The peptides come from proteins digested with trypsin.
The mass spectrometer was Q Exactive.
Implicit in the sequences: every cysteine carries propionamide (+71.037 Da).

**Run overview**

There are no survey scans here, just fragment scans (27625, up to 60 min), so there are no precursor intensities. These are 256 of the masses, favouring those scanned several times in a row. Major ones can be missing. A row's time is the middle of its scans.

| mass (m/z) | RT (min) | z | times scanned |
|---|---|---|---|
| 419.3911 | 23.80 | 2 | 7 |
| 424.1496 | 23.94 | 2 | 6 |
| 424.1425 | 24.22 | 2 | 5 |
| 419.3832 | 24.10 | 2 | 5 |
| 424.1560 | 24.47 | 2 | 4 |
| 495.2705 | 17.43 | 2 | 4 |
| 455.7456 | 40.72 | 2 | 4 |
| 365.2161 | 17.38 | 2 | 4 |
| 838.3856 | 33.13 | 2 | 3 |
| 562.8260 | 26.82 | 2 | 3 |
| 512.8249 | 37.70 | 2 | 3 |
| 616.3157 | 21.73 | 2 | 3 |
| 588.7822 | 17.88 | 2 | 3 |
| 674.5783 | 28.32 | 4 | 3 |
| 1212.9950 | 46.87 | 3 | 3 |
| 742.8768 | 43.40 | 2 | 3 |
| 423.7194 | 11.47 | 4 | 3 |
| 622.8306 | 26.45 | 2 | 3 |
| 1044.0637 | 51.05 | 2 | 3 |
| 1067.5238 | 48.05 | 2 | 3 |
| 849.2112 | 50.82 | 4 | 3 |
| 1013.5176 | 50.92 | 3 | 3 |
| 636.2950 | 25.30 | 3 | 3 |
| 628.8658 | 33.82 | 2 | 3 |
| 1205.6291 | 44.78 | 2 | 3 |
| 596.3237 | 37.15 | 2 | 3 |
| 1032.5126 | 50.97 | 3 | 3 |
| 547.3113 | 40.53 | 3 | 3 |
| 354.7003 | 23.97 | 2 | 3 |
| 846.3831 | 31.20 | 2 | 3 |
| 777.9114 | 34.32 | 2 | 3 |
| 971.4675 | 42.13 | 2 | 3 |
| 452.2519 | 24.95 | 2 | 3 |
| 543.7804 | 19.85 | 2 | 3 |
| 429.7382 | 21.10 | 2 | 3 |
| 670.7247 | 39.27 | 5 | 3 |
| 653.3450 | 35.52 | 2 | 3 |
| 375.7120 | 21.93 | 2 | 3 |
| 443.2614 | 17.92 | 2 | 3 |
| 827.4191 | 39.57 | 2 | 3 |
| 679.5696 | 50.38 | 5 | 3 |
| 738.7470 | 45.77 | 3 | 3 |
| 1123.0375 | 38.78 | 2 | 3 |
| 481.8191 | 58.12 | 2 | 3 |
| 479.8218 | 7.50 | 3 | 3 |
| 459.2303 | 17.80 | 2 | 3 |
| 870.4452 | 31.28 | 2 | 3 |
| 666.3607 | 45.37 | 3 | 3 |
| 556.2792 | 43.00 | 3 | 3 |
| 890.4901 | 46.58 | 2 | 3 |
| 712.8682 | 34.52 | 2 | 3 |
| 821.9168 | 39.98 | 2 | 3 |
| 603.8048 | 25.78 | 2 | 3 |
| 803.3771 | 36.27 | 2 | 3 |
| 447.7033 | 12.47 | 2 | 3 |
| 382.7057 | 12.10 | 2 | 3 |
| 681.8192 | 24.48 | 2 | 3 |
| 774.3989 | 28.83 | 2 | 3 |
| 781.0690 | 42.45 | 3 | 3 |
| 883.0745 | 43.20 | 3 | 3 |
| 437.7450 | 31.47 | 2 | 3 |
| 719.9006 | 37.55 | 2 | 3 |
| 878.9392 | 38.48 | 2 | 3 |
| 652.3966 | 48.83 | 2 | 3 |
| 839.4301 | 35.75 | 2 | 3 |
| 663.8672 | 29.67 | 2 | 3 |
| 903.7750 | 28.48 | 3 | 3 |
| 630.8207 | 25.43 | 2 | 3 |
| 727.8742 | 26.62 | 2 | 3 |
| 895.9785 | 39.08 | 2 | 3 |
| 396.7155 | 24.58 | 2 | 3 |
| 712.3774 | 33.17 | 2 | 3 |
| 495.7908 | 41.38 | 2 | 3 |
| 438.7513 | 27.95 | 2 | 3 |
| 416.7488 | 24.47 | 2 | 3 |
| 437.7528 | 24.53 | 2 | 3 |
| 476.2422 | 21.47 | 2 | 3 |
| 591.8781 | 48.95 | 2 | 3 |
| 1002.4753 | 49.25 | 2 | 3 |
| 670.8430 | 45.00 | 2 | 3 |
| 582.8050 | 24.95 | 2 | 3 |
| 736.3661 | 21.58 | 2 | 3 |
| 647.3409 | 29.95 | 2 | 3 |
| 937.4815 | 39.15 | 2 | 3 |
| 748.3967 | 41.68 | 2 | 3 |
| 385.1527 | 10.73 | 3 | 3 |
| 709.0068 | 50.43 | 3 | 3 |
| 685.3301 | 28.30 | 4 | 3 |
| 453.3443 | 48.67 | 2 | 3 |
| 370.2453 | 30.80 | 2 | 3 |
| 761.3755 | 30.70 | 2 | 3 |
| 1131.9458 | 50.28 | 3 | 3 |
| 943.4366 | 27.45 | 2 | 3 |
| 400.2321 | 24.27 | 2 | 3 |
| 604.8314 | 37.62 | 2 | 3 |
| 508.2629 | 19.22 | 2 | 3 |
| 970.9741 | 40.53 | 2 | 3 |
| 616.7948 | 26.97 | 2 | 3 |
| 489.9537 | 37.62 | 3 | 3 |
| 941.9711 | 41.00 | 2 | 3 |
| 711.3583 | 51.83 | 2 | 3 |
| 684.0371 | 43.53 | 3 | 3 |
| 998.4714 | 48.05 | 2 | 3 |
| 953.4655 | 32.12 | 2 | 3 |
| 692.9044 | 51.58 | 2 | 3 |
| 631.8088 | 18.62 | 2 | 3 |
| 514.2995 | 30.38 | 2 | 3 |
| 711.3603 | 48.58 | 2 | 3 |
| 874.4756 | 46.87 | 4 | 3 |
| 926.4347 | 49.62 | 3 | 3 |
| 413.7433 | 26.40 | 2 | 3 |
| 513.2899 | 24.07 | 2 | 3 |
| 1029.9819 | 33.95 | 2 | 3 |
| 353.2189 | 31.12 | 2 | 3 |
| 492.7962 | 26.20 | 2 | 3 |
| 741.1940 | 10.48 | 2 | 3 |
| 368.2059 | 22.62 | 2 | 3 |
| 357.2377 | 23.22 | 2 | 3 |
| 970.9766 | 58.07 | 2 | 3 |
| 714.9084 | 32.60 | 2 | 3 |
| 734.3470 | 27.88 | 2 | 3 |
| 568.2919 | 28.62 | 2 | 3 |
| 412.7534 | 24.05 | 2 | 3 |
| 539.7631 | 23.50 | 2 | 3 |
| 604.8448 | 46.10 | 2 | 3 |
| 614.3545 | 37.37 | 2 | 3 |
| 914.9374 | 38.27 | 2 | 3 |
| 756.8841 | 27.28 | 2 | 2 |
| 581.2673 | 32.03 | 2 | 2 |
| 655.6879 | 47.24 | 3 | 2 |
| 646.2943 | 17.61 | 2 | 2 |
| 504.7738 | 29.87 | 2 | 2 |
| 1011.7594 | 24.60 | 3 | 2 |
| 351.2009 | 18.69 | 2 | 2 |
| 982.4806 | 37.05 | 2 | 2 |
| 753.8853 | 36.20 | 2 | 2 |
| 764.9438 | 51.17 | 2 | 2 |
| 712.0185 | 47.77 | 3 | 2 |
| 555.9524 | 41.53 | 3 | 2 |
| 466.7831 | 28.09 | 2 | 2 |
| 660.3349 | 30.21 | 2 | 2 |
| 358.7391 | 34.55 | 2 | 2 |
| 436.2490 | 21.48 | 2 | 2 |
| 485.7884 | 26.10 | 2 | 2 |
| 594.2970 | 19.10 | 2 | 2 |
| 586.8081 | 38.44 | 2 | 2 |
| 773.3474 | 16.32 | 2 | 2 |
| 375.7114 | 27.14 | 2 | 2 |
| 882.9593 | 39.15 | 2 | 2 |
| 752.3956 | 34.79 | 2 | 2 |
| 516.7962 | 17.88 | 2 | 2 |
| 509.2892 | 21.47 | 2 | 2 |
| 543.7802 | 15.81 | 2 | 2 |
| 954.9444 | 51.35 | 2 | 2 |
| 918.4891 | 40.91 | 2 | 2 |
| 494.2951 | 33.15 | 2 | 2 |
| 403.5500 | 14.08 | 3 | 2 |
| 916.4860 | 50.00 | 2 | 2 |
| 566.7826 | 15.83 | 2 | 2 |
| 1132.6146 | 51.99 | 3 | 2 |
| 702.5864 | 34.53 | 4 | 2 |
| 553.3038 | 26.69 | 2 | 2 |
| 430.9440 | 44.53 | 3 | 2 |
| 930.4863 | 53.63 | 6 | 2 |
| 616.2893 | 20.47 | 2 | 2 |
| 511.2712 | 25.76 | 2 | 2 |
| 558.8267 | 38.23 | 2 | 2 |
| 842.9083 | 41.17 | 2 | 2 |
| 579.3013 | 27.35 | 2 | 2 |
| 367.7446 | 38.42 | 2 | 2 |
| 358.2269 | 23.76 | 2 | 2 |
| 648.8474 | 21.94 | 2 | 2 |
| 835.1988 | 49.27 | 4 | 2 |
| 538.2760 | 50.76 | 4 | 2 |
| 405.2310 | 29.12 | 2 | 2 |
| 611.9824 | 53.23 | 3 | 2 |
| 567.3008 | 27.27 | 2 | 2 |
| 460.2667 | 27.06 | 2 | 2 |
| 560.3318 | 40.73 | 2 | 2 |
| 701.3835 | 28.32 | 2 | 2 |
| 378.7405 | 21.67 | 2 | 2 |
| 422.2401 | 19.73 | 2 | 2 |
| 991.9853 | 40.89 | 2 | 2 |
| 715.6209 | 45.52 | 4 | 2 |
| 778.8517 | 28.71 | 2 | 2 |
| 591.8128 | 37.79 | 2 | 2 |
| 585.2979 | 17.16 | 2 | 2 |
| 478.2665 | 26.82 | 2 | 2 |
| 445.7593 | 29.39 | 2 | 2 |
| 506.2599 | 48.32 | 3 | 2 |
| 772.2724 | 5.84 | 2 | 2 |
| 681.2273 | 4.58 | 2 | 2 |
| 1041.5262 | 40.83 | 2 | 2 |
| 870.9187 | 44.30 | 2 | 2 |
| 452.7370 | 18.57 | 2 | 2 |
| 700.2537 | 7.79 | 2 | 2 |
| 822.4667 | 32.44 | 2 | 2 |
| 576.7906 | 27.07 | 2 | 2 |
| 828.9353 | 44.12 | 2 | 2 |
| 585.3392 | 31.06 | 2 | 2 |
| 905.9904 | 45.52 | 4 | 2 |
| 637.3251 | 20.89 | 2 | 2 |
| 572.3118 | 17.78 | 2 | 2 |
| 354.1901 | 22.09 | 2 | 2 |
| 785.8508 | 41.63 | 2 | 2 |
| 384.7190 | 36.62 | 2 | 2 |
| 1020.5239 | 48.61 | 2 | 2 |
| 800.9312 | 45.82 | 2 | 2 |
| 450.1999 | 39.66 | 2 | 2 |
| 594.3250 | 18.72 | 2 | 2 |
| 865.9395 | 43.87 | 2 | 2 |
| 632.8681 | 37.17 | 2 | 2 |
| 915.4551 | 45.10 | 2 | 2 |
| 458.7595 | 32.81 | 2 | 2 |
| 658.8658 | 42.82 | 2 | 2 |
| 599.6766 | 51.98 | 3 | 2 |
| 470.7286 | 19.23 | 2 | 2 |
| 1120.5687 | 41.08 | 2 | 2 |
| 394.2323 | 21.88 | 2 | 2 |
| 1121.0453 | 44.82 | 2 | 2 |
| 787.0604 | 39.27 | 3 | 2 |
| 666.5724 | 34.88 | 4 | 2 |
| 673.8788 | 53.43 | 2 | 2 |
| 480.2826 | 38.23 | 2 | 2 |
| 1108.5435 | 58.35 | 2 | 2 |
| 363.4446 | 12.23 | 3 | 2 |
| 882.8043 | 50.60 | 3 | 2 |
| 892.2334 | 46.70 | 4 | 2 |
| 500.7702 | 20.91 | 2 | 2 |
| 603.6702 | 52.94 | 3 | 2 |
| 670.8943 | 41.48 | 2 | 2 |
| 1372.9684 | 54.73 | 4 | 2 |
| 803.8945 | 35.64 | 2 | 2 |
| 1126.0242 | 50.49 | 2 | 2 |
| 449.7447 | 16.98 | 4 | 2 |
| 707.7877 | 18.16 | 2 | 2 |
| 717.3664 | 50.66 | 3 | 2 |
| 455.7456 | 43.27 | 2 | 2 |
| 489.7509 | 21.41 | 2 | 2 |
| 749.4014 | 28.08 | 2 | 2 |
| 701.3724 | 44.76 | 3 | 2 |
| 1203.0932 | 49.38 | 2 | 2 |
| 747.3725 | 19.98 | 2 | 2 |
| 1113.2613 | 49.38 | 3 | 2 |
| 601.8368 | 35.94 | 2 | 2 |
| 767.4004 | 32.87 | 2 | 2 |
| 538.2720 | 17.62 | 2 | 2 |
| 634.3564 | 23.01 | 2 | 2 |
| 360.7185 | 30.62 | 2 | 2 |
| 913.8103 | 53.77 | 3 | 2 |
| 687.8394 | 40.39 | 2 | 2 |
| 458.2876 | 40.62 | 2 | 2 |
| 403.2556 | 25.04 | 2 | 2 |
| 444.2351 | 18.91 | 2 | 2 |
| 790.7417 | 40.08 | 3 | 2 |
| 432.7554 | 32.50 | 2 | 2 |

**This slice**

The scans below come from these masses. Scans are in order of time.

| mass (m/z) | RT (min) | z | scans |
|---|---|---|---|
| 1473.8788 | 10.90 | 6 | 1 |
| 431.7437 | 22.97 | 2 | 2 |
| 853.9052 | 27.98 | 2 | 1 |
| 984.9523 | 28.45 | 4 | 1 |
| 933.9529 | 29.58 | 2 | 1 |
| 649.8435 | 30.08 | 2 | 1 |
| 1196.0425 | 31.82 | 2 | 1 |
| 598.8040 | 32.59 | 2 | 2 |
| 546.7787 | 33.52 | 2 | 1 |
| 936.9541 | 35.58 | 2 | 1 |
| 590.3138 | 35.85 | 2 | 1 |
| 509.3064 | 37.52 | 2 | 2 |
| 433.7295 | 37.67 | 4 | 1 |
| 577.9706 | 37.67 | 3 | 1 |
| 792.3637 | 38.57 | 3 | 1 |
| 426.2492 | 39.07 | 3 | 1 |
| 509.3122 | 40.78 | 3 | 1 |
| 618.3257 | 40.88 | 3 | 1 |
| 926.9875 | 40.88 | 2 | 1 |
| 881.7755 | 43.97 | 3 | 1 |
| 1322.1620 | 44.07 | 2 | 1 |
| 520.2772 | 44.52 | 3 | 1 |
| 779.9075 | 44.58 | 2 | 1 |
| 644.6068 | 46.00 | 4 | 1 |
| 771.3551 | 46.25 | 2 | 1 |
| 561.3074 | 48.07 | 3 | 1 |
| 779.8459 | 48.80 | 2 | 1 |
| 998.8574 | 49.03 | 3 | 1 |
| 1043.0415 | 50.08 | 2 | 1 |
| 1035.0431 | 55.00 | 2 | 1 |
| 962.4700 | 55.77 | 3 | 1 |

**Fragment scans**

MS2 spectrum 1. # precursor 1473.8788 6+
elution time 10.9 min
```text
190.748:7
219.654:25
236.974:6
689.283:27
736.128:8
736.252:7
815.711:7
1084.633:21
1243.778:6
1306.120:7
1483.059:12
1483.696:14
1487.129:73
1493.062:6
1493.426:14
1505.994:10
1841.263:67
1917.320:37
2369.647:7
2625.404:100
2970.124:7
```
Peak identities: nothing assigned
Likeliest peptide: no reliable match

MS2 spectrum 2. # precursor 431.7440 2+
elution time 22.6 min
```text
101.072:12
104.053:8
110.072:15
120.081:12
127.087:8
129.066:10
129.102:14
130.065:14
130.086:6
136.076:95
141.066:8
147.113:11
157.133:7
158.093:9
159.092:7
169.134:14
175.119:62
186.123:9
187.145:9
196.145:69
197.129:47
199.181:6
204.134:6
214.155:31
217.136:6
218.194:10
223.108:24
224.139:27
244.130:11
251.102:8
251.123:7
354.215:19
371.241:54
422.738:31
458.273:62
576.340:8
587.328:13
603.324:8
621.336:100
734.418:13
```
Peak identities: a1 at 101.072, immonium Y at 136.076, y1-NH3 at 158.093, PV-CO internal at 169.134, y1 at 175.119, PV internal at 197.129, a2 at 214.155, YS-CO internal at 223.108, b2-H2O at 224.139, YS internal at 251.102, y3-NH3 at 354.215, y3 at 371.241, p-H2O^2+ at 422.738, y4 at 458.273, y5-H2O at 603.324, y5 at 621.336, y6 at 734.418
Likeliest peptide: QLYSPVR
Probability: 99%

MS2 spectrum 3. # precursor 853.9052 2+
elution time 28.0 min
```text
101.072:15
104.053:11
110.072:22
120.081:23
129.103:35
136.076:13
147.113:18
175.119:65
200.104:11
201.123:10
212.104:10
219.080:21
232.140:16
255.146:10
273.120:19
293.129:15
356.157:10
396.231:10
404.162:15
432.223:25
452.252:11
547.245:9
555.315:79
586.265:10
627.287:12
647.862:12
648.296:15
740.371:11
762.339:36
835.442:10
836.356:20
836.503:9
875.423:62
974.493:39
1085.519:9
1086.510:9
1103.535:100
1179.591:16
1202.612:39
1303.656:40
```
Peak identities: immonium Q at 101.072, immonium M at 104.053, y1 at 175.119, TV internal at 201.123, b2 at 219.080, y2 at 232.140, SGQ internal at 273.120, b4 at 404.162, y4 at 432.223, y5 at 547.245, b6-H2O at 586.265, y6 at 648.296, y7 at 762.339, y8 at 875.423, y9 at 974.493, y10-H2O at 1085.519, y10-NH3 at 1086.510, y10 at 1103.535, y11 at 1202.612, y12 at 1303.656
Likeliest peptide: MSGQTVEVLNTDAEGR
Probability: 99%

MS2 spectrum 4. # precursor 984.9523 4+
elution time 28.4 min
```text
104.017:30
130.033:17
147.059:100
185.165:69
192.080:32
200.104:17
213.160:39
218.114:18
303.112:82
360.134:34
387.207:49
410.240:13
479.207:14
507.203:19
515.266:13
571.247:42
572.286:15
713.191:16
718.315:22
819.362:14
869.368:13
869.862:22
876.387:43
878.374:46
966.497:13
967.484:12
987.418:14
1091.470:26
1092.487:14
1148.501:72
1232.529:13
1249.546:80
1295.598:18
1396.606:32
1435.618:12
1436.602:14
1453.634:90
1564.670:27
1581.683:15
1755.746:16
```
Peak identities: nothing assigned
Likeliest peptide: no reliable match

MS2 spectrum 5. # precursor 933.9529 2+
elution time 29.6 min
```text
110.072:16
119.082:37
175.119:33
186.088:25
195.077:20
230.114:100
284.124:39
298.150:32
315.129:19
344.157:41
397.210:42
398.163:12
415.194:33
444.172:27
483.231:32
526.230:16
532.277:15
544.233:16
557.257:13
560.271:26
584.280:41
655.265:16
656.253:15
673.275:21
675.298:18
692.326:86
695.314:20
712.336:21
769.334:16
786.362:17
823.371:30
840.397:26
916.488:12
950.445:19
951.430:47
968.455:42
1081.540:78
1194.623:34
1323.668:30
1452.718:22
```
Peak identities: immonium H at 110.072, NA internal at 186.088, b2 at 230.114, y3 at 298.150, NAE internal at 315.129, b3 at 344.157, b4-NH3 at 398.163, b4 at 415.194, NAEE internal at 444.172, y6 at 483.231, b5-H2O at 526.230, b5 at 544.233, y7 at 584.280, b6-H2O at 655.265, b6-NH3 at 656.253, b6 at 673.275, y8-NH3 at 695.314, y8 at 712.336, b7-NH3 at 769.334, b7 at 786.362, y9-NH3 at 823.371, y9 at 840.397, y10-H2O at 950.445, y10-NH3 at 951.430, y10 at 968.455, y11 at 1081.540, y12 at 1194.623, y13 at 1323.668, y14 at 1452.718
Likeliest peptide: TQNAEEIIQQQTGGAHAA
Probability: 99%

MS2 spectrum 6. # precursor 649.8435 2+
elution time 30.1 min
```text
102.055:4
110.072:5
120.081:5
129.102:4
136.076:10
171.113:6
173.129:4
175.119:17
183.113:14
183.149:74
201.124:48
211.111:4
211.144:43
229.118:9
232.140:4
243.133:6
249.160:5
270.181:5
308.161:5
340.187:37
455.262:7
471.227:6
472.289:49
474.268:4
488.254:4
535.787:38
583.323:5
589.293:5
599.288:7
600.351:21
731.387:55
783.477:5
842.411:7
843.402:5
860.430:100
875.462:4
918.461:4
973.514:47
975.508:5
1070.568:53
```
Peak identities: a1 at 102.055, y1 at 175.119, PL-CO internal at 183.149, a2 at 201.124, b2-H2O at 211.111, PL internal at 211.144, b2 at 229.118, LE internal at 243.133, b3-H2O at 308.161, PLE internal at 340.187, y4-NH3 at 455.262, PLEM internal at 471.227, y4 at 472.289, y9^2+ at 535.787, y5-NH3 at 583.323, PLEMQ internal at 599.288, y5 at 600.351, y6 at 731.387, y7-NH3 at 843.402, y7 at 860.430, y8 at 973.514, y9 at 1070.568
Likeliest peptide: EVPLEMQPTVR
Probability: 99%

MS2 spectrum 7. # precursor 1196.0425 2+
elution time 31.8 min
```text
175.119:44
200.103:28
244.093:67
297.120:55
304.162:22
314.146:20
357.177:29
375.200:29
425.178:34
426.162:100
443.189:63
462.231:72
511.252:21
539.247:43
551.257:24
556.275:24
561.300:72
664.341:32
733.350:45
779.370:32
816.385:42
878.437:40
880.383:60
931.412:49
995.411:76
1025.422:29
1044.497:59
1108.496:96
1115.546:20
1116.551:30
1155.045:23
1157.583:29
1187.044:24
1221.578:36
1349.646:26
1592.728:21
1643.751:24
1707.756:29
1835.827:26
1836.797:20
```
Peak identities: y1 at 175.119, b2 at 200.103, NE internal at 244.093, b3-NH3 at 297.120, y2 at 304.162, b3 at 314.146, NEI internal at 357.177, y3 at 375.200, b4-H2O at 425.178, b4-NH3 at 426.162, b4 at 443.189, y4 at 462.231, b5-NH3 at 539.247, b5 at 556.275, y5 at 561.300, y7 at 733.350, y8-CH4SO at 816.385, y8 at 880.383, y9-CH4SO at 931.412, y9 at 995.411, b9-NH3 at 1025.422, y10-CH4SO at 1044.497, y10 at 1108.496, y11-CH4SO at 1157.583, p-H2O^2+ at 1187.044, y11 at 1221.578, y12 at 1349.646, y14 at 1592.728, y15-CH4SO at 1643.751, y15 at 1707.756, y16 at 1835.827
Likeliest peptide: QANEIQDNEQILDM(+15.99)GDVSAER
Probability: 99%

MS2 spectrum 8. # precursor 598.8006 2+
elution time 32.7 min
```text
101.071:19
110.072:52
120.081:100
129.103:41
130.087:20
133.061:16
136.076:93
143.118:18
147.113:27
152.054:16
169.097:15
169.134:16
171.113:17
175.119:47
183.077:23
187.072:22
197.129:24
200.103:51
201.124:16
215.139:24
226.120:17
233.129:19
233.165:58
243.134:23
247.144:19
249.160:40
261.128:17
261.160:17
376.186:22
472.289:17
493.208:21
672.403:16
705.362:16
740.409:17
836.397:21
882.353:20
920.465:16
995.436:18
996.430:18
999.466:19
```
Peak identities: y1-H2O at 129.103, y1-NH3 at 130.087, immonium Y at 136.076, y1 at 147.113, a2 at 169.134, b2 at 197.129, y4 at 493.208, y6 at 705.362, y7 at 836.397, y8 at 999.466
Likeliest peptide: VPYMLVCGDK isolated at M+1
Probability: 99%

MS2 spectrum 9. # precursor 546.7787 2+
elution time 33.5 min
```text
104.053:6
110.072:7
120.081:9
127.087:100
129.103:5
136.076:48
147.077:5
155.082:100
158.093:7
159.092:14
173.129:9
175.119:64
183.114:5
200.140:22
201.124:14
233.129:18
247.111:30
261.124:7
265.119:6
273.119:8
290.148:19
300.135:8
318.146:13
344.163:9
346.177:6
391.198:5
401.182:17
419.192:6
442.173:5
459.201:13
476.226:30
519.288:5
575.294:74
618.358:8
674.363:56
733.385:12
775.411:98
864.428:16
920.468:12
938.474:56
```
Peak identities: a2 at 127.087, immonium Y at 136.076, b2 at 155.082, y1-NH3 at 158.093, immonium W at 159.092, TV-CO internal at 173.129, y1 at 175.119, TV-H2O internal at 183.114, TV internal at 201.124, PY-CO internal at 233.129, PY internal at 261.124, YT internal at 265.119, y2-NH3 at 273.119, y2 at 290.148, b3-H2O at 300.135, b3 at 318.146, a4 at 391.198, b4-H2O at 401.182, b4 at 419.192, y3-NH3 at 459.201, y3 at 476.226, y4 at 575.294, y5 at 674.363, y6 at 775.411, y7-H2O at 920.468, y7 at 938.474
Likeliest peptide: GPYTVVWDR
Probability: 99%

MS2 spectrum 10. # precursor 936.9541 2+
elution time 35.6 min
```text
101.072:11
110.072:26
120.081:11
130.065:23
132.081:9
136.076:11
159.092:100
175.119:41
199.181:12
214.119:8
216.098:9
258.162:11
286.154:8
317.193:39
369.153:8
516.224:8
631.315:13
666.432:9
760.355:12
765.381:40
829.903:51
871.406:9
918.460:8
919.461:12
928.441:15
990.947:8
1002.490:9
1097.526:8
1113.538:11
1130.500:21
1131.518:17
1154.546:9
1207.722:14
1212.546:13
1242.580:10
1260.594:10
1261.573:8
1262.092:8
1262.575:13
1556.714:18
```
Peak identities: immonium Q at 101.072, y1 at 175.119, y3 at 317.193, y6 at 631.315, y7 at 760.355, y13^2+ at 765.381, y14^2+ at 829.903, b7 at 871.406, p-NH3^2+ at 928.441, y9 at 1002.490, b9 at 1113.538, y10 at 1131.518, b10 at 1242.580, y11 at 1260.594, b13 at 1556.714
Likeliest peptide: VDEIREELEEAQDAAR
Probability: 99%

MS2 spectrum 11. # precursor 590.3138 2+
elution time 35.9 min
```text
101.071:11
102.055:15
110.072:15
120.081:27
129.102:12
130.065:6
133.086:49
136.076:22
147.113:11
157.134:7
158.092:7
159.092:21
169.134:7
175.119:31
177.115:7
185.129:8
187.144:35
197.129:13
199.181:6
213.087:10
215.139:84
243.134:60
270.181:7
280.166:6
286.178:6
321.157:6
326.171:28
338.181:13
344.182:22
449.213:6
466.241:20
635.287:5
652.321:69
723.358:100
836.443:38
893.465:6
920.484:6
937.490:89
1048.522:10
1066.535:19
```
Peak identities: immonium Q at 101.071, immonium E at 102.055, immonium Y at 136.076, LA-CO internal at 157.134, y1-NH3 at 158.092, immonium W at 159.092, y1 at 175.119, LA internal at 185.129, a2 at 215.139, b2 at 243.134, TLA internal at 286.178, y2-NH3 at 321.157, b3-H2O at 326.171, y2 at 338.181, b3 at 344.182, y3-NH3 at 449.213, y3 at 466.241, y4 at 652.321, y5 at 723.358, y6 at 836.443, y7 at 937.490, y8-H2O at 1048.522, y8 at 1066.535
Likeliest peptide: LETLAWQYR
Probability: 99%

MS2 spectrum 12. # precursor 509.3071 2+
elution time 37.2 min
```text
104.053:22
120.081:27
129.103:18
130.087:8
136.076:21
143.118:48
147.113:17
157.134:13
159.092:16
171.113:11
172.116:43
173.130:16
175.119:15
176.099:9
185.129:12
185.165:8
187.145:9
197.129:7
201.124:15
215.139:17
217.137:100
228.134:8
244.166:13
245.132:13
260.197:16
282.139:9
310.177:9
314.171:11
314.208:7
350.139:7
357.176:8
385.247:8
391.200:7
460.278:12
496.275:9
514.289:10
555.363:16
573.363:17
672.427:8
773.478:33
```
Peak identities: immonium M at 104.053, y1-H2O at 129.103, y1-NH3 at 130.087, y1 at 147.113, a2 at 217.137, b2 at 245.132, y2 at 260.197, IAE internal at 314.171, ITV internal at 314.208, TVIA internal at 385.247, y4 at 460.278, y5 at 573.363, y6 at 672.427, y7 at 773.478
Likeliest peptide: MITVIAEIK
Probability: 99%

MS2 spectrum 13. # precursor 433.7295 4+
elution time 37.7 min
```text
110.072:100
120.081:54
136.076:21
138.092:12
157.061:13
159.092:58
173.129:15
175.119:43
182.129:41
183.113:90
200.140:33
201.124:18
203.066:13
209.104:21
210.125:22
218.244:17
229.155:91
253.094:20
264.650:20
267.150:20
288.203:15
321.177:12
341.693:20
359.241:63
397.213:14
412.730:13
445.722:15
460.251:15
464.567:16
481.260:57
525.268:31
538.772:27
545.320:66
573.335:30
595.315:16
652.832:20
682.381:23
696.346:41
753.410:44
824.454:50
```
Peak identities: immonium H at 110.072, immonium W at 159.092, LS-CO internal at 173.129, y1 at 175.119, LS-H2O internal at 183.113, a2 at 200.140, LS internal at 201.124, SD internal at 203.066, HA internal at 209.104, b2-H2O at 210.125, DH internal at 253.094, y4-NH3^2+ at 264.650, y2 at 288.203, y8^3+ at 321.177, y5^2+ at 341.693, y3 at 359.241, y10^3+ at 397.213, y7^2+ at 412.730, b8-H2O^2+ at 445.722, y12^3+ at 464.567, y8^2+ at 481.260, b5-H2O at 525.268, y9^2+ at 538.772, y4 at 545.320, y10^2+ at 595.315, y11^2+ at 652.832, y5 at 682.381, y12^2+ at 696.346, y6 at 753.410, y7 at 824.454
Likeliest peptide: QVLSDLDHAAHWAIR
Probability: 99%

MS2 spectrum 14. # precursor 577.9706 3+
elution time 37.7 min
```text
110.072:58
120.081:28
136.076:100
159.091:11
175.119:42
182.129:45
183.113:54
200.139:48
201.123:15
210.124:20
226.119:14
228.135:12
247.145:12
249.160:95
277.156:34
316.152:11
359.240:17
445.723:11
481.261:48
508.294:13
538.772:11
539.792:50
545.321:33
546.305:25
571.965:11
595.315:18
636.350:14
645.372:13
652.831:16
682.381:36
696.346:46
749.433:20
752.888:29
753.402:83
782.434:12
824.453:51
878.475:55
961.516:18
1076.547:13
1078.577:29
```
Same neutral mass as scan 13, at another charge and at about the same time. Recurring here: that scan's y4, y5, y7, y8^2+, y9^2+, y10^2+, y11^2+ and y12^2+.
Peak identities: immonium H at 110.072, immonium W at 159.091, y1 at 175.119, LS-H2O internal at 183.113, a2 at 200.139, LS internal at 201.123, b2-H2O at 210.124, b2 at 228.135, LSD internal at 316.152, y3 at 359.240, b8-H2O^2+ at 445.723, y8^2+ at 481.261, y9^2+ at 538.772, y4 at 545.321, p-H2O^3+ at 571.965, y10^2+ at 595.315, y11^2+ at 652.831, y5 at 682.381, y12^2+ at 696.346, y13^2+ at 752.888, y7 at 824.453, y8 at 961.516, y9 at 1076.547
Likeliest peptide: QVLSDLDHAAHWAIR
Probability: 99%

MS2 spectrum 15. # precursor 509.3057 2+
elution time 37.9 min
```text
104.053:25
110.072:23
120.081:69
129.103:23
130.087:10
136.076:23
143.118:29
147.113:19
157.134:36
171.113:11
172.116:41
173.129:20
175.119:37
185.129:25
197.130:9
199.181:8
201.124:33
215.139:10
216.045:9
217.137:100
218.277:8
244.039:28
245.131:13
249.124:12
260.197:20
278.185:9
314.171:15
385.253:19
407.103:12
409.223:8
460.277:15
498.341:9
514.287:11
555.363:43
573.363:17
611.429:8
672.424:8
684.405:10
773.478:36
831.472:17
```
The same precursor as scan 12. The peaks in common include that scan's b2, y1, y2, y4, y5, y6 and y7.
Peak identities: immonium M at 104.053, y1-H2O at 129.103, y1-NH3 at 130.087, y1 at 147.113, a2 at 217.137, b2 at 245.131, y2 at 260.197, IAE internal at 314.171, y4 at 460.277, y5 at 573.363, y6 at 672.424, y7 at 773.478
Likeliest peptide: MITVIAEIK
Probability: 99%

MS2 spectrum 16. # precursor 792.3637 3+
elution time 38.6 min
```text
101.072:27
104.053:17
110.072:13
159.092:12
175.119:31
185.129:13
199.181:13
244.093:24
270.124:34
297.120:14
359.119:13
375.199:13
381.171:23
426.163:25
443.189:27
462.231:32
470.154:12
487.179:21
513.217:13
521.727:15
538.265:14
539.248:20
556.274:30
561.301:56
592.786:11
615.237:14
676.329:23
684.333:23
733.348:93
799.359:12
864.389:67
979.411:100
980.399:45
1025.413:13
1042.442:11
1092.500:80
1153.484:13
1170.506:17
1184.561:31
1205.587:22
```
Against scan 7, this peptide measures about 16.00 Da lighter. Shared peaks include that scan's b4, b5, y1, y3, y4, y5 and y7. Moved by the same mass: scan 7's y8 to 864.389, y9 to 979.411, y10 to 1092.500, y11 to 1205.587.
Peak identities: a1 at 101.072, immonium M at 104.053, y1 at 175.119, NE internal at 244.093, b3-NH3 at 297.120, DNE internal at 359.119, y3 at 375.199, b4-NH3 at 426.163, b4 at 443.189, y4 at 462.231, QDNE internal at 487.179, b5-H2O at 538.265, b5-NH3 at 539.248, b5 at 556.274, y5 at 561.301, y6 at 676.329, b6 at 684.333, y7 at 733.348, b7 at 799.359, y8 at 864.389, y9 at 979.411, b9-NH3 at 1025.413, b9 at 1042.442, y10 at 1092.500, b10-NH3 at 1153.484, b10 at 1170.506, y11 at 1205.587
Likeliest peptide: QANEIQDNEQILDMGDVSAER
Probability: 99%

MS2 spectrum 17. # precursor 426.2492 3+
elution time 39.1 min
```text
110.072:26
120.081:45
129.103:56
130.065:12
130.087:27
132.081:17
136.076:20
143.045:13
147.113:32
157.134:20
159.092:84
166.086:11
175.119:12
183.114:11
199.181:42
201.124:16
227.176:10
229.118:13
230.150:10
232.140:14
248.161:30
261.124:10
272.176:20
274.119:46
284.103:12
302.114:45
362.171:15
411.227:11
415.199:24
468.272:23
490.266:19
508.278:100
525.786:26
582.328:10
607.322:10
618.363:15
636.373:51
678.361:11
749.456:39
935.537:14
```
Peak identities: y1-H2O at 129.103, y1-NH3 at 130.087, immonium Y at 136.076, y1 at 147.113, immonium W at 159.092, a2 at 199.181, LD-CO internal at 201.124, b2 at 227.176, LD internal at 229.118, y2-H2O at 230.150, y2 at 248.161, PY internal at 261.124, DW-CO internal at 274.119, DW internal at 302.114, PYT internal at 362.171, y3 at 411.227, LDW internal at 415.199, y7^2+ at 468.272, y4-H2O at 490.266, y4 at 508.278, y8^2+ at 525.786, y9^2+ at 582.328, y5-H2O at 618.363, y5 at 636.373, y6 at 749.456, y7 at 935.537
Likeliest peptide: ILDWIKPYTK
Probability: 99%

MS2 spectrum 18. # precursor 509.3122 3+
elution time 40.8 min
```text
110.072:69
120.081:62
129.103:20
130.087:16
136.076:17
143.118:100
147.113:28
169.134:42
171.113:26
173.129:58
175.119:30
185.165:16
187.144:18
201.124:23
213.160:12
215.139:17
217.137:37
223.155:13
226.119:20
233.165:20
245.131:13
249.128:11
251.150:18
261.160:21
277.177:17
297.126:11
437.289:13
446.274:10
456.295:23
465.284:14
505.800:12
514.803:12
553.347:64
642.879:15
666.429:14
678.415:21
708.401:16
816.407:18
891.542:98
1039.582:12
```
Peak identities: immonium H at 110.072, a2 at 143.118, b2 at 171.113, y1 at 175.119, LT-CO internal at 187.144, LT internal at 215.139, LH-CO internal at 223.155, PQ internal at 226.119, LH internal at 251.150, y5^2+ at 277.177, y8^2+ at 446.274, y4 at 456.295, TLLH internal at 465.284, y9^2+ at 514.803, y5 at 553.347, y6 at 666.429, y12^2+ at 678.415, y8 at 891.542
Likeliest peptide: GLTLLHPQIPPALR
Probability: 99%

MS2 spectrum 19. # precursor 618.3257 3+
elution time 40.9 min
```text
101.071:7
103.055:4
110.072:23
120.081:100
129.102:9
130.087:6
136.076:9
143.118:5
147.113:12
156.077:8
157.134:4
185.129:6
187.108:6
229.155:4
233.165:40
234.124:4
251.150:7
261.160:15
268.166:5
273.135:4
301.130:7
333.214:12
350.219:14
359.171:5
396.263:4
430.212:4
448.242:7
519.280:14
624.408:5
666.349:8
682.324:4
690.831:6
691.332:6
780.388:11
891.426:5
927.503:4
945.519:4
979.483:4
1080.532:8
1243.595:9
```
Peak identities: immonium Q at 101.071, immonium H at 110.072, immonium F at 120.081, y1-H2O at 129.102, y1-NH3 at 130.087, immonium Y at 136.076, y1 at 147.113, SV internal at 187.108, y2-NH3 at 229.155, a2 at 233.165, LH internal at 251.150, b2 at 261.160, HY-CO internal at 273.135, HY internal at 301.130, y3 at 333.214, VLH internal at 350.219, y4 at 448.242, y5 at 519.280, y6 at 666.349, y12-NH3^2+ at 682.324, y12^2+ at 690.831, y12^2+ isotope at 691.332, y7 at 780.388, y8-NH3 at 891.426, b8-H2O at 927.503, b8 at 945.519, y9 at 979.483, y10 at 1080.532, y11 at 1243.595
Likeliest peptide: FLVLHYTAQNFADSVK
Probability: 99%

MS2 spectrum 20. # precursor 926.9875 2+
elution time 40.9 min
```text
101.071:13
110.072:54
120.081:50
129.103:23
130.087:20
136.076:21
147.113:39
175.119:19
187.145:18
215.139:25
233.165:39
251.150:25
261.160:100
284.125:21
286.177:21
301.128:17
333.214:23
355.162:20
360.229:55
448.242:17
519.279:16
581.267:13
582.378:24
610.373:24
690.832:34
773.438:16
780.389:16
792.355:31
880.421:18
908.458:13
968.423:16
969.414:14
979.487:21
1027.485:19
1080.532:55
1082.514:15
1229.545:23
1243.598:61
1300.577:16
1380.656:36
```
The same neutral mass as scan 19, at another charge and at about the same time. The peaks in common include scan 19's y3, y4, y5, y7, y9, y10, y11 and y12^2+.
Peak identities: immonium Q at 101.071, immonium H at 110.072, immonium F at 120.081, y1-H2O at 129.103, y1-NH3 at 130.087, immonium Y at 136.076, y1 at 147.113, a2 at 233.165, LH internal at 251.150, b2 at 261.160, HY internal at 301.128, y3 at 333.214, b3 at 360.229, y4 at 448.242, y5 at 519.279, a5 at 582.378, b5 at 610.373, y12^2+ at 690.832, b6 at 773.438, y7 at 780.389, y9 at 979.487, y10 at 1080.532, y11 at 1243.598, y12 at 1380.656
Likeliest peptide: FLVLHYTAQNFADSVK
Probability: 99%

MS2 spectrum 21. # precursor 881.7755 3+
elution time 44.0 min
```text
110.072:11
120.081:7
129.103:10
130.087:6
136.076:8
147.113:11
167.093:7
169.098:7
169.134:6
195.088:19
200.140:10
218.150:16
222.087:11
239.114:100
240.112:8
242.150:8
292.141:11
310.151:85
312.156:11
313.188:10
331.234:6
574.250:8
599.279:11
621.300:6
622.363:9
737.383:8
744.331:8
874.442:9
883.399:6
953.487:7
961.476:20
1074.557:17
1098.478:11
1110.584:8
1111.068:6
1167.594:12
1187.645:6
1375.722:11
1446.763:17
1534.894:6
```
Peak identities: immonium H at 110.072, immonium F at 120.081, y1-H2O at 129.103, y1-NH3 at 130.087, immonium Y at 136.076, y1 at 147.113, AP internal at 169.098, y2-H2O at 200.140, y2 at 218.150, b2 at 239.114, b3-H2O at 292.141, b3 at 310.151, PVD internal at 312.156, y3 at 331.234, PVDFD internal at 574.250, b11^2+ at 599.279, b6 at 621.300, y7 at 737.383, y8 at 874.442, b8 at 883.399, y9 at 961.476, y10 at 1074.557, b10 at 1098.478, y22^2+ at 1167.594, y11 at 1187.645, y13 at 1375.722, y14 at 1446.763
Likeliest peptide: THAPVDFDTNVASTIISHDAGYIAK
Probability: 99%

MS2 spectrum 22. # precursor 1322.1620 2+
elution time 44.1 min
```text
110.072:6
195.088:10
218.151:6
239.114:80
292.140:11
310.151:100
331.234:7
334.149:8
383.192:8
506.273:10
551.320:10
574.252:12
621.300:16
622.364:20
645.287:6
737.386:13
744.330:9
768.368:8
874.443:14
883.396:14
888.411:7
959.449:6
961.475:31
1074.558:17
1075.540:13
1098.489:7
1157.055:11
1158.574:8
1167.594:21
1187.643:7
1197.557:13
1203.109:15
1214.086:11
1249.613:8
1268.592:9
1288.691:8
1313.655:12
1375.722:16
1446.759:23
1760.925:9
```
The same neutral mass as scan 21, at another charge and at about the same time. Recurring here: that scan's y7, y8, y9, y10, y11, y13, y14 and y22^2+.
Peak identities: immonium H at 110.072, y2 at 218.151, b2 at 239.114, b3-H2O at 292.140, b3 at 310.151, y3 at 331.234, APVD internal at 383.192, b5 at 506.273, y5 at 551.320, PVDFD internal at 574.252, b6 at 621.300, y7 at 737.386, b7 at 768.368, y8 at 874.443, b8 at 883.396, y9 at 961.475, y10 at 1074.558, b10 at 1098.489, y22-H2O^2+ at 1158.574, y22^2+ at 1167.594, y11 at 1187.643, b11 at 1197.557, y23^2+ at 1203.109, b12 at 1268.592, y12 at 1288.691, p-NH3^2+ at 1313.655, y13 at 1375.722, y14 at 1446.759, y17 at 1760.925
Likeliest peptide: THAPVDFDTNVASTIISHDAGYIAK
Probability: 99%

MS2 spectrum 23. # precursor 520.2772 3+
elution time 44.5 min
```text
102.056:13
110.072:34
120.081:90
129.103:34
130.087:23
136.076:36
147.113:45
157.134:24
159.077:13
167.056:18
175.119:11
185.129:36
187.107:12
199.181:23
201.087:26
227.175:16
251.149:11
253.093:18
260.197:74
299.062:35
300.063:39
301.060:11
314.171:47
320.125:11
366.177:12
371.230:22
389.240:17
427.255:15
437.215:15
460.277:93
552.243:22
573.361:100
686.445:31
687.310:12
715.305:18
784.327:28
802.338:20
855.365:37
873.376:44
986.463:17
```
Peak identities: immonium E at 102.056, immonium H at 110.072, y1-H2O at 129.103, y1-NH3 at 130.087, immonium Y at 136.076, y1 at 147.113, AL-CO internal at 157.134, a2 at 159.077, AL internal at 185.129, LL-CO internal at 199.181, AE internal at 201.087, LL internal at 227.175, LH internal at 251.149, HD internal at 253.093, y2 at 260.197, LAE internal at 314.171, LHD internal at 366.177, y3-H2O at 371.230, y3 at 389.240, LLAE internal at 427.255, b4 at 437.215, y4 at 460.277, b5 at 552.243, y5 at 573.361, y6 at 686.445, a6 at 687.310, b6 at 715.305, b7-H2O at 784.327, b7 at 802.338, b8-H2O at 855.365, b8 at 873.376, b9 at 986.463
Likeliest peptide: GELHDYSALLAELK
Probability: 99%

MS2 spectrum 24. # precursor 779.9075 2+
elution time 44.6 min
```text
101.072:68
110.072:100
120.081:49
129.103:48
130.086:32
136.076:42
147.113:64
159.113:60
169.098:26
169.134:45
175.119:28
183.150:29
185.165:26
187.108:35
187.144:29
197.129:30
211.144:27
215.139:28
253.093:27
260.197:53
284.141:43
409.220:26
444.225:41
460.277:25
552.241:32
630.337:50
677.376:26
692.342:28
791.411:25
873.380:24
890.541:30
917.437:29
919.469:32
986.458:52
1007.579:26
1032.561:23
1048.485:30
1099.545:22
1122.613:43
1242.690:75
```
Same neutral mass as scan 23, at another charge and at about the same time. The peaks in common include that scan's b5, b8, b9, y1, y2 and y4.
Peak identities: immonium H at 110.072, y1-H2O at 129.103, y1-NH3 at 130.086, immonium Y at 136.076, y1 at 147.113, y2 at 260.197, y4 at 460.277, b5 at 552.241, y11^2+ at 630.337, b8 at 873.380, b9 at 986.458, y9 at 1007.579, b10 at 1099.545, y10 at 1122.613
Likeliest peptide: GELHDYSALLAELK
Probability: 99%

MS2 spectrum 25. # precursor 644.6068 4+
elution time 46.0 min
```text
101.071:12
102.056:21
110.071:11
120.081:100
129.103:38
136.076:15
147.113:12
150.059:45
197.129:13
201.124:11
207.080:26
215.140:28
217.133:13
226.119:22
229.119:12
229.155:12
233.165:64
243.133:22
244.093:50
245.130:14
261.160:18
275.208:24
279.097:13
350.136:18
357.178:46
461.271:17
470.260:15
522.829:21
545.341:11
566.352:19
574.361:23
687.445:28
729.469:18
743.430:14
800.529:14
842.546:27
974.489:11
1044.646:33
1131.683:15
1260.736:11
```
Peak identities: immonium E at 102.056, immonium F at 120.081, y1-H2O at 129.103, y1 at 147.113, VE-CO internal at 201.124, EL-CO internal at 215.140, PF-CO internal at 217.133, VE internal at 229.119, a2 at 233.165, EL internal at 243.133, PF internal at 245.130, b2 at 261.160, y2 at 275.208, y4 at 461.271, y9^2+ at 522.829, y10^2+ at 566.352, y5 at 574.361, y6 at 687.445, y7 at 800.529, b9 at 974.489, y9 at 1044.646, y10 at 1131.683, y11 at 1260.736
Likeliest peptide: FINKPETGSVELESPFILLADKK
Probability: 99%

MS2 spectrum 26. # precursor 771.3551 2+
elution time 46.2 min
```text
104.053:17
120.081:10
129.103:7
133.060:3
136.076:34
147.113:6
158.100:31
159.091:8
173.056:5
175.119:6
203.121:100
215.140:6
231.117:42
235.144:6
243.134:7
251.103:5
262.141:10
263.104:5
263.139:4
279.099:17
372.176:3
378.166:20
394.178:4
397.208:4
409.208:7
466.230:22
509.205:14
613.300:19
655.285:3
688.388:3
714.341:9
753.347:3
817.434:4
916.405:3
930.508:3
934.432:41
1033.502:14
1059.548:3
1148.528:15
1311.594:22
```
Peak identities: immonium M at 104.053, immonium F at 120.081, y1-H2O at 129.103, immonium Y at 136.076, y1 at 147.113, a2 at 203.121, b2 at 231.117, VY-CO internal at 235.144, YD-CO internal at 251.103, y2 at 262.141, FD internal at 263.104, VY internal at 263.139, YD internal at 279.099, VYD internal at 378.166, b3 at 394.178, y3 at 409.208, y4 at 466.230, b4 at 509.205, y5 at 613.300, y6 at 714.341, y8 at 934.432, y9 at 1033.502, y10 at 1148.528, y11 at 1311.594
Likeliest peptide: MVYDVYGTFGFDK
Probability: 99%

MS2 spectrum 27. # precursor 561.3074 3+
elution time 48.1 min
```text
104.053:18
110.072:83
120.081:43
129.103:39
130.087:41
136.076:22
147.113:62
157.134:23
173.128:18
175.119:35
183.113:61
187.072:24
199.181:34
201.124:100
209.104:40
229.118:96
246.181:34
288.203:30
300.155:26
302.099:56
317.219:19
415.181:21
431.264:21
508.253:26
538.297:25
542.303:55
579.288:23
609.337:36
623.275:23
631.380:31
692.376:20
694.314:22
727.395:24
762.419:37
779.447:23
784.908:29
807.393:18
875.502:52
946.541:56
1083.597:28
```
Peak identities: immonium M at 104.053, immonium H at 110.072, y1-H2O at 129.103, y1-NH3 at 130.087, y1 at 147.113, DA internal at 187.072, a2 at 201.124, AH internal at 209.104, b2 at 229.118, y2 at 246.181, b3 at 300.155, DAD internal at 302.099, y3 at 317.219, b4 at 415.181, y4 at 431.264, y10^2+ at 542.303, y6 at 631.380, y14^2+ at 727.395, y7 at 762.419, y15^2+ at 784.908, b8 at 807.393, y8 at 875.502, y9 at 946.541, y10 at 1083.597
Likeliest peptide: LDADLAHALMSINAVK
Probability: 90%

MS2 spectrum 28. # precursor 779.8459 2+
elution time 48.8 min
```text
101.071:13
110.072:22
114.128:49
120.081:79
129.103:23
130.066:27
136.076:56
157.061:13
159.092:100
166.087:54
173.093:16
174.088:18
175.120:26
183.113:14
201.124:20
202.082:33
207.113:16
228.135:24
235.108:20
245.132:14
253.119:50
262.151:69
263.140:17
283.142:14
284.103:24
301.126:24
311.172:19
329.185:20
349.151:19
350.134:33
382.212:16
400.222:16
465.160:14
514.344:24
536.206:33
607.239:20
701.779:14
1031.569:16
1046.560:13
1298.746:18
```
Peak identities: a2 at 101.071, immonium F at 120.081, immonium Y at 136.076, immonium W at 159.092, y1 at 166.087, TA internal at 173.093, NS-CO internal at 174.088, VT-H2O internal at 183.113, VT internal at 201.124, NS internal at 202.082, b3 at 228.135, y2-H2O at 235.108, y2 at 253.119, b4-H2O at 311.172, b4 at 329.185, y3-H2O at 349.151, y3-NH3 at 350.134, b5-H2O at 382.212, b5 at 400.222, ADYD internal at 465.160
Likeliest peptide: AGVTAADYDAAWNSF
Probability: 90%

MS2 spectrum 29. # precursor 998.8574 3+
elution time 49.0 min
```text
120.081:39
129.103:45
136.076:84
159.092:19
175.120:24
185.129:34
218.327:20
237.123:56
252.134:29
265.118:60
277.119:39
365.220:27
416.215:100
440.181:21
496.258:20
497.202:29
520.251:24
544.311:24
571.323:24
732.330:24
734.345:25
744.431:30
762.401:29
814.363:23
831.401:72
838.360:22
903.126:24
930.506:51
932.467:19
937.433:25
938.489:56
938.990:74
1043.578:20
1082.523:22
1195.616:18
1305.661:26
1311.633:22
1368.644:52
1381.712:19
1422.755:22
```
Peak identities: y1-H2O at 129.103, immonium Y at 136.076, immonium W at 159.092, b2 at 185.129, PPG internal at 252.134, b4-H2O at 365.220, y4 at 416.215, PPGIM internal at 496.258, PPPNN internal at 520.251, y5 at 544.311, y7 at 744.431, y8 at 930.506, y17^2+ at 938.489, y17^2+ isotope at 938.990, b12-H2O at 1195.616
Likeliest peptide: IATPPPNNPDVPPGIMSSYIWSLKPGDK isolated at M+3
Probability: 75%
Other contenders: IATPPPN(+0.98)NPDVPPGIMSSYIWSLKPGDK isolated at M+2, probability 5%; IATPPPNN(+0.98)PDVPPGIMSSYIWSLKPGDK isolated at M+2, probability 5%
The 1 Da shift has two readings: isotope or deamidation.

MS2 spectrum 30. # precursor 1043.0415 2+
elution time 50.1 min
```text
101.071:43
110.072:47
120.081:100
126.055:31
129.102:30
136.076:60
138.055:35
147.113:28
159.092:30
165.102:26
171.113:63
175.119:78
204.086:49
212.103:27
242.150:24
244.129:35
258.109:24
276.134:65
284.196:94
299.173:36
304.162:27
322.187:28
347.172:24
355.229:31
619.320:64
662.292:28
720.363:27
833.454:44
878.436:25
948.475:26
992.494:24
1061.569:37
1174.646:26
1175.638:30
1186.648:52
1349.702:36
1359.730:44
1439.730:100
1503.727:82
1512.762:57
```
Peak identities: immonium Q at 101.071, immonium W at 159.092, b2 at 171.113, y1 at 175.119, b3 at 284.196, VAQ internal at 299.173, y2 at 304.162, y9 at 992.494, y13-CH4SO at 1439.730, y13 at 1503.727
Likeliest peptide: VALVAQPWDLGNVSAM(+15.99)LER
Probability: 90%

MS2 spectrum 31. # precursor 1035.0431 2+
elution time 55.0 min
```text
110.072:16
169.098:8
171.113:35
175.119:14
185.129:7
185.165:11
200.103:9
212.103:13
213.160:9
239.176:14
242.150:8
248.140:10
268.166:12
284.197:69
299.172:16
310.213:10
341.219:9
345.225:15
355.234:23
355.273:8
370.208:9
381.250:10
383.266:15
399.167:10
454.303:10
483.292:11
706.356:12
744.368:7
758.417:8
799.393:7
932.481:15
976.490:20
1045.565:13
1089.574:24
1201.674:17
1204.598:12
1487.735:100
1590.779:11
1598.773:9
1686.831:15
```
Against scan 30, the neutral mass is about 16.00 Da lighter. Shared peaks include scan 30's b2, b3 and y1. Moved by the same mass: that scan's y9 to 976.490, y13 to 1487.735.
Peak identities: b2 at 171.113, y1 at 175.119, AL internal at 185.129, LV-CO internal at 185.165, AQ internal at 200.103, LV internal at 213.160, b3 at 284.197, VAQ internal at 299.172, ALVA internal at 355.234, a4 at 355.273, b4 at 383.266, PWD internal at 399.167, b5 at 454.303, y6 at 706.356, y13^2+ at 744.368, y14-H2O^2+ at 799.393, y9 at 976.490, y10 at 1089.574, y11 at 1204.598, y13 at 1487.735, y14-NH3 at 1598.773, y15 at 1686.831
Likeliest peptide: VALVAQPWDLGNVSAMLER
Probability: 90%

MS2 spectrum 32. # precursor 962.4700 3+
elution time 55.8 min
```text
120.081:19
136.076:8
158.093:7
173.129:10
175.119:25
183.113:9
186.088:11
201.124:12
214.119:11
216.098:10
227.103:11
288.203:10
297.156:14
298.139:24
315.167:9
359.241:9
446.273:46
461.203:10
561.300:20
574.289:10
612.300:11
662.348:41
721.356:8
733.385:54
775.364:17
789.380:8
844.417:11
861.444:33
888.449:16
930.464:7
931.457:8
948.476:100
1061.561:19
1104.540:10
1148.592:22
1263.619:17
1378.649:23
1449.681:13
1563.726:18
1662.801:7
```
Peak identities: immonium F at 120.081, immonium Y at 136.076, y1-NH3 at 158.093, a2 at 173.129, y1 at 175.119, b2-H2O at 183.113, NA internal at 186.088, b2 at 201.124, TN internal at 216.098, PE internal at 227.103, y2 at 288.203, b3-H2O at 297.156, b3-NH3 at 298.139, b3 at 315.167, y3 at 359.241, y4 at 446.273, PEAY internal at 461.203, y5 at 561.300, PEAYL internal at 574.289, b6 at 612.300, y6 at 662.348, PEAYLF internal at 721.356, y7 at 733.385, b7 at 775.364, y8-NH3 at 844.417, y8 at 861.444, b8 at 888.449, y9-H2O at 930.464, y9-NH3 at 931.457, y9 at 948.476, y10 at 1061.561, b10-H2O at 1104.540, y11 at 1148.592, y12 at 1263.619, y13 at 1378.649, y14 at 1449.681, y15 at 1563.726
Likeliest peptide: VTNPEAYLFSVTNADDSLSQATDSALR
Probability: 99%

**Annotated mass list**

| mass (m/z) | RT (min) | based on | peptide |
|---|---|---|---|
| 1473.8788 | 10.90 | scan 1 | no label |
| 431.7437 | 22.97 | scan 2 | QLYSPVR |
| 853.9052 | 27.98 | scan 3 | MSGQTVEVLNTDAEGR |
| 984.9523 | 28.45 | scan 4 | no label |
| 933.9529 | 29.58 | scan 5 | TQNAEEIIQQQTGGAHAA |
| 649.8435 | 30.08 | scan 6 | EVPLEMQPTVR |
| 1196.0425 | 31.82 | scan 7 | QANEIQDNEQILDM(+15.99)GDVSAER |
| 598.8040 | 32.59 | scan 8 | VPYMLVCGDK isolated at M+1 |
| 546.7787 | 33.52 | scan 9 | GPYTVVWDR |
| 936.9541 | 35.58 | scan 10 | VDEIREELEEAQDAAR |
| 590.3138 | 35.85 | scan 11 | LETLAWQYR |
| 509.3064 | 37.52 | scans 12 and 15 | MITVIAEIK |
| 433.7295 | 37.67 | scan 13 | QVLSDLDHAAHWAIR |
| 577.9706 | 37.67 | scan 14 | QVLSDLDHAAHWAIR |
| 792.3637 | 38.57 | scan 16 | QANEIQDNEQILDMGDVSAER |
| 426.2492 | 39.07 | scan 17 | ILDWIKPYTK |
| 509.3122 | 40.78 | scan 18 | GLTLLHPQIPPALR |
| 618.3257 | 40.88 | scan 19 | FLVLHYTAQNFADSVK |
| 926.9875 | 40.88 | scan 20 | FLVLHYTAQNFADSVK |
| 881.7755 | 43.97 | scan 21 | THAPVDFDTNVASTIISHDAGYIAK |
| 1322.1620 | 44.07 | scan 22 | THAPVDFDTNVASTIISHDAGYIAK |
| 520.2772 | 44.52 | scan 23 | GELHDYSALLAELK |
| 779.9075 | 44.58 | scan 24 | GELHDYSALLAELK |
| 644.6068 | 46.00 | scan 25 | FINKPETGSVELESPFILLADKK |
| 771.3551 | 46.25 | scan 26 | MVYDVYGTFGFDK |
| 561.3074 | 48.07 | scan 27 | LDADLAHALMSINAVK |
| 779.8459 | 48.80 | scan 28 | AGVTAADYDAAWNSF |
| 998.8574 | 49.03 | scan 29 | IATPPPNNPDVPPGIMSSYIWSLKPGDK isolated at M+3 (uncertain) |
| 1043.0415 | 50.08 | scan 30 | VALVAQPWDLGNVSAM(+15.99)LER |
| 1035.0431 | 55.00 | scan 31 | VALVAQPWDLGNVSAMLER |
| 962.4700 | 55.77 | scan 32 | VTNPEAYLFSVTNADDSLSQATDSALR |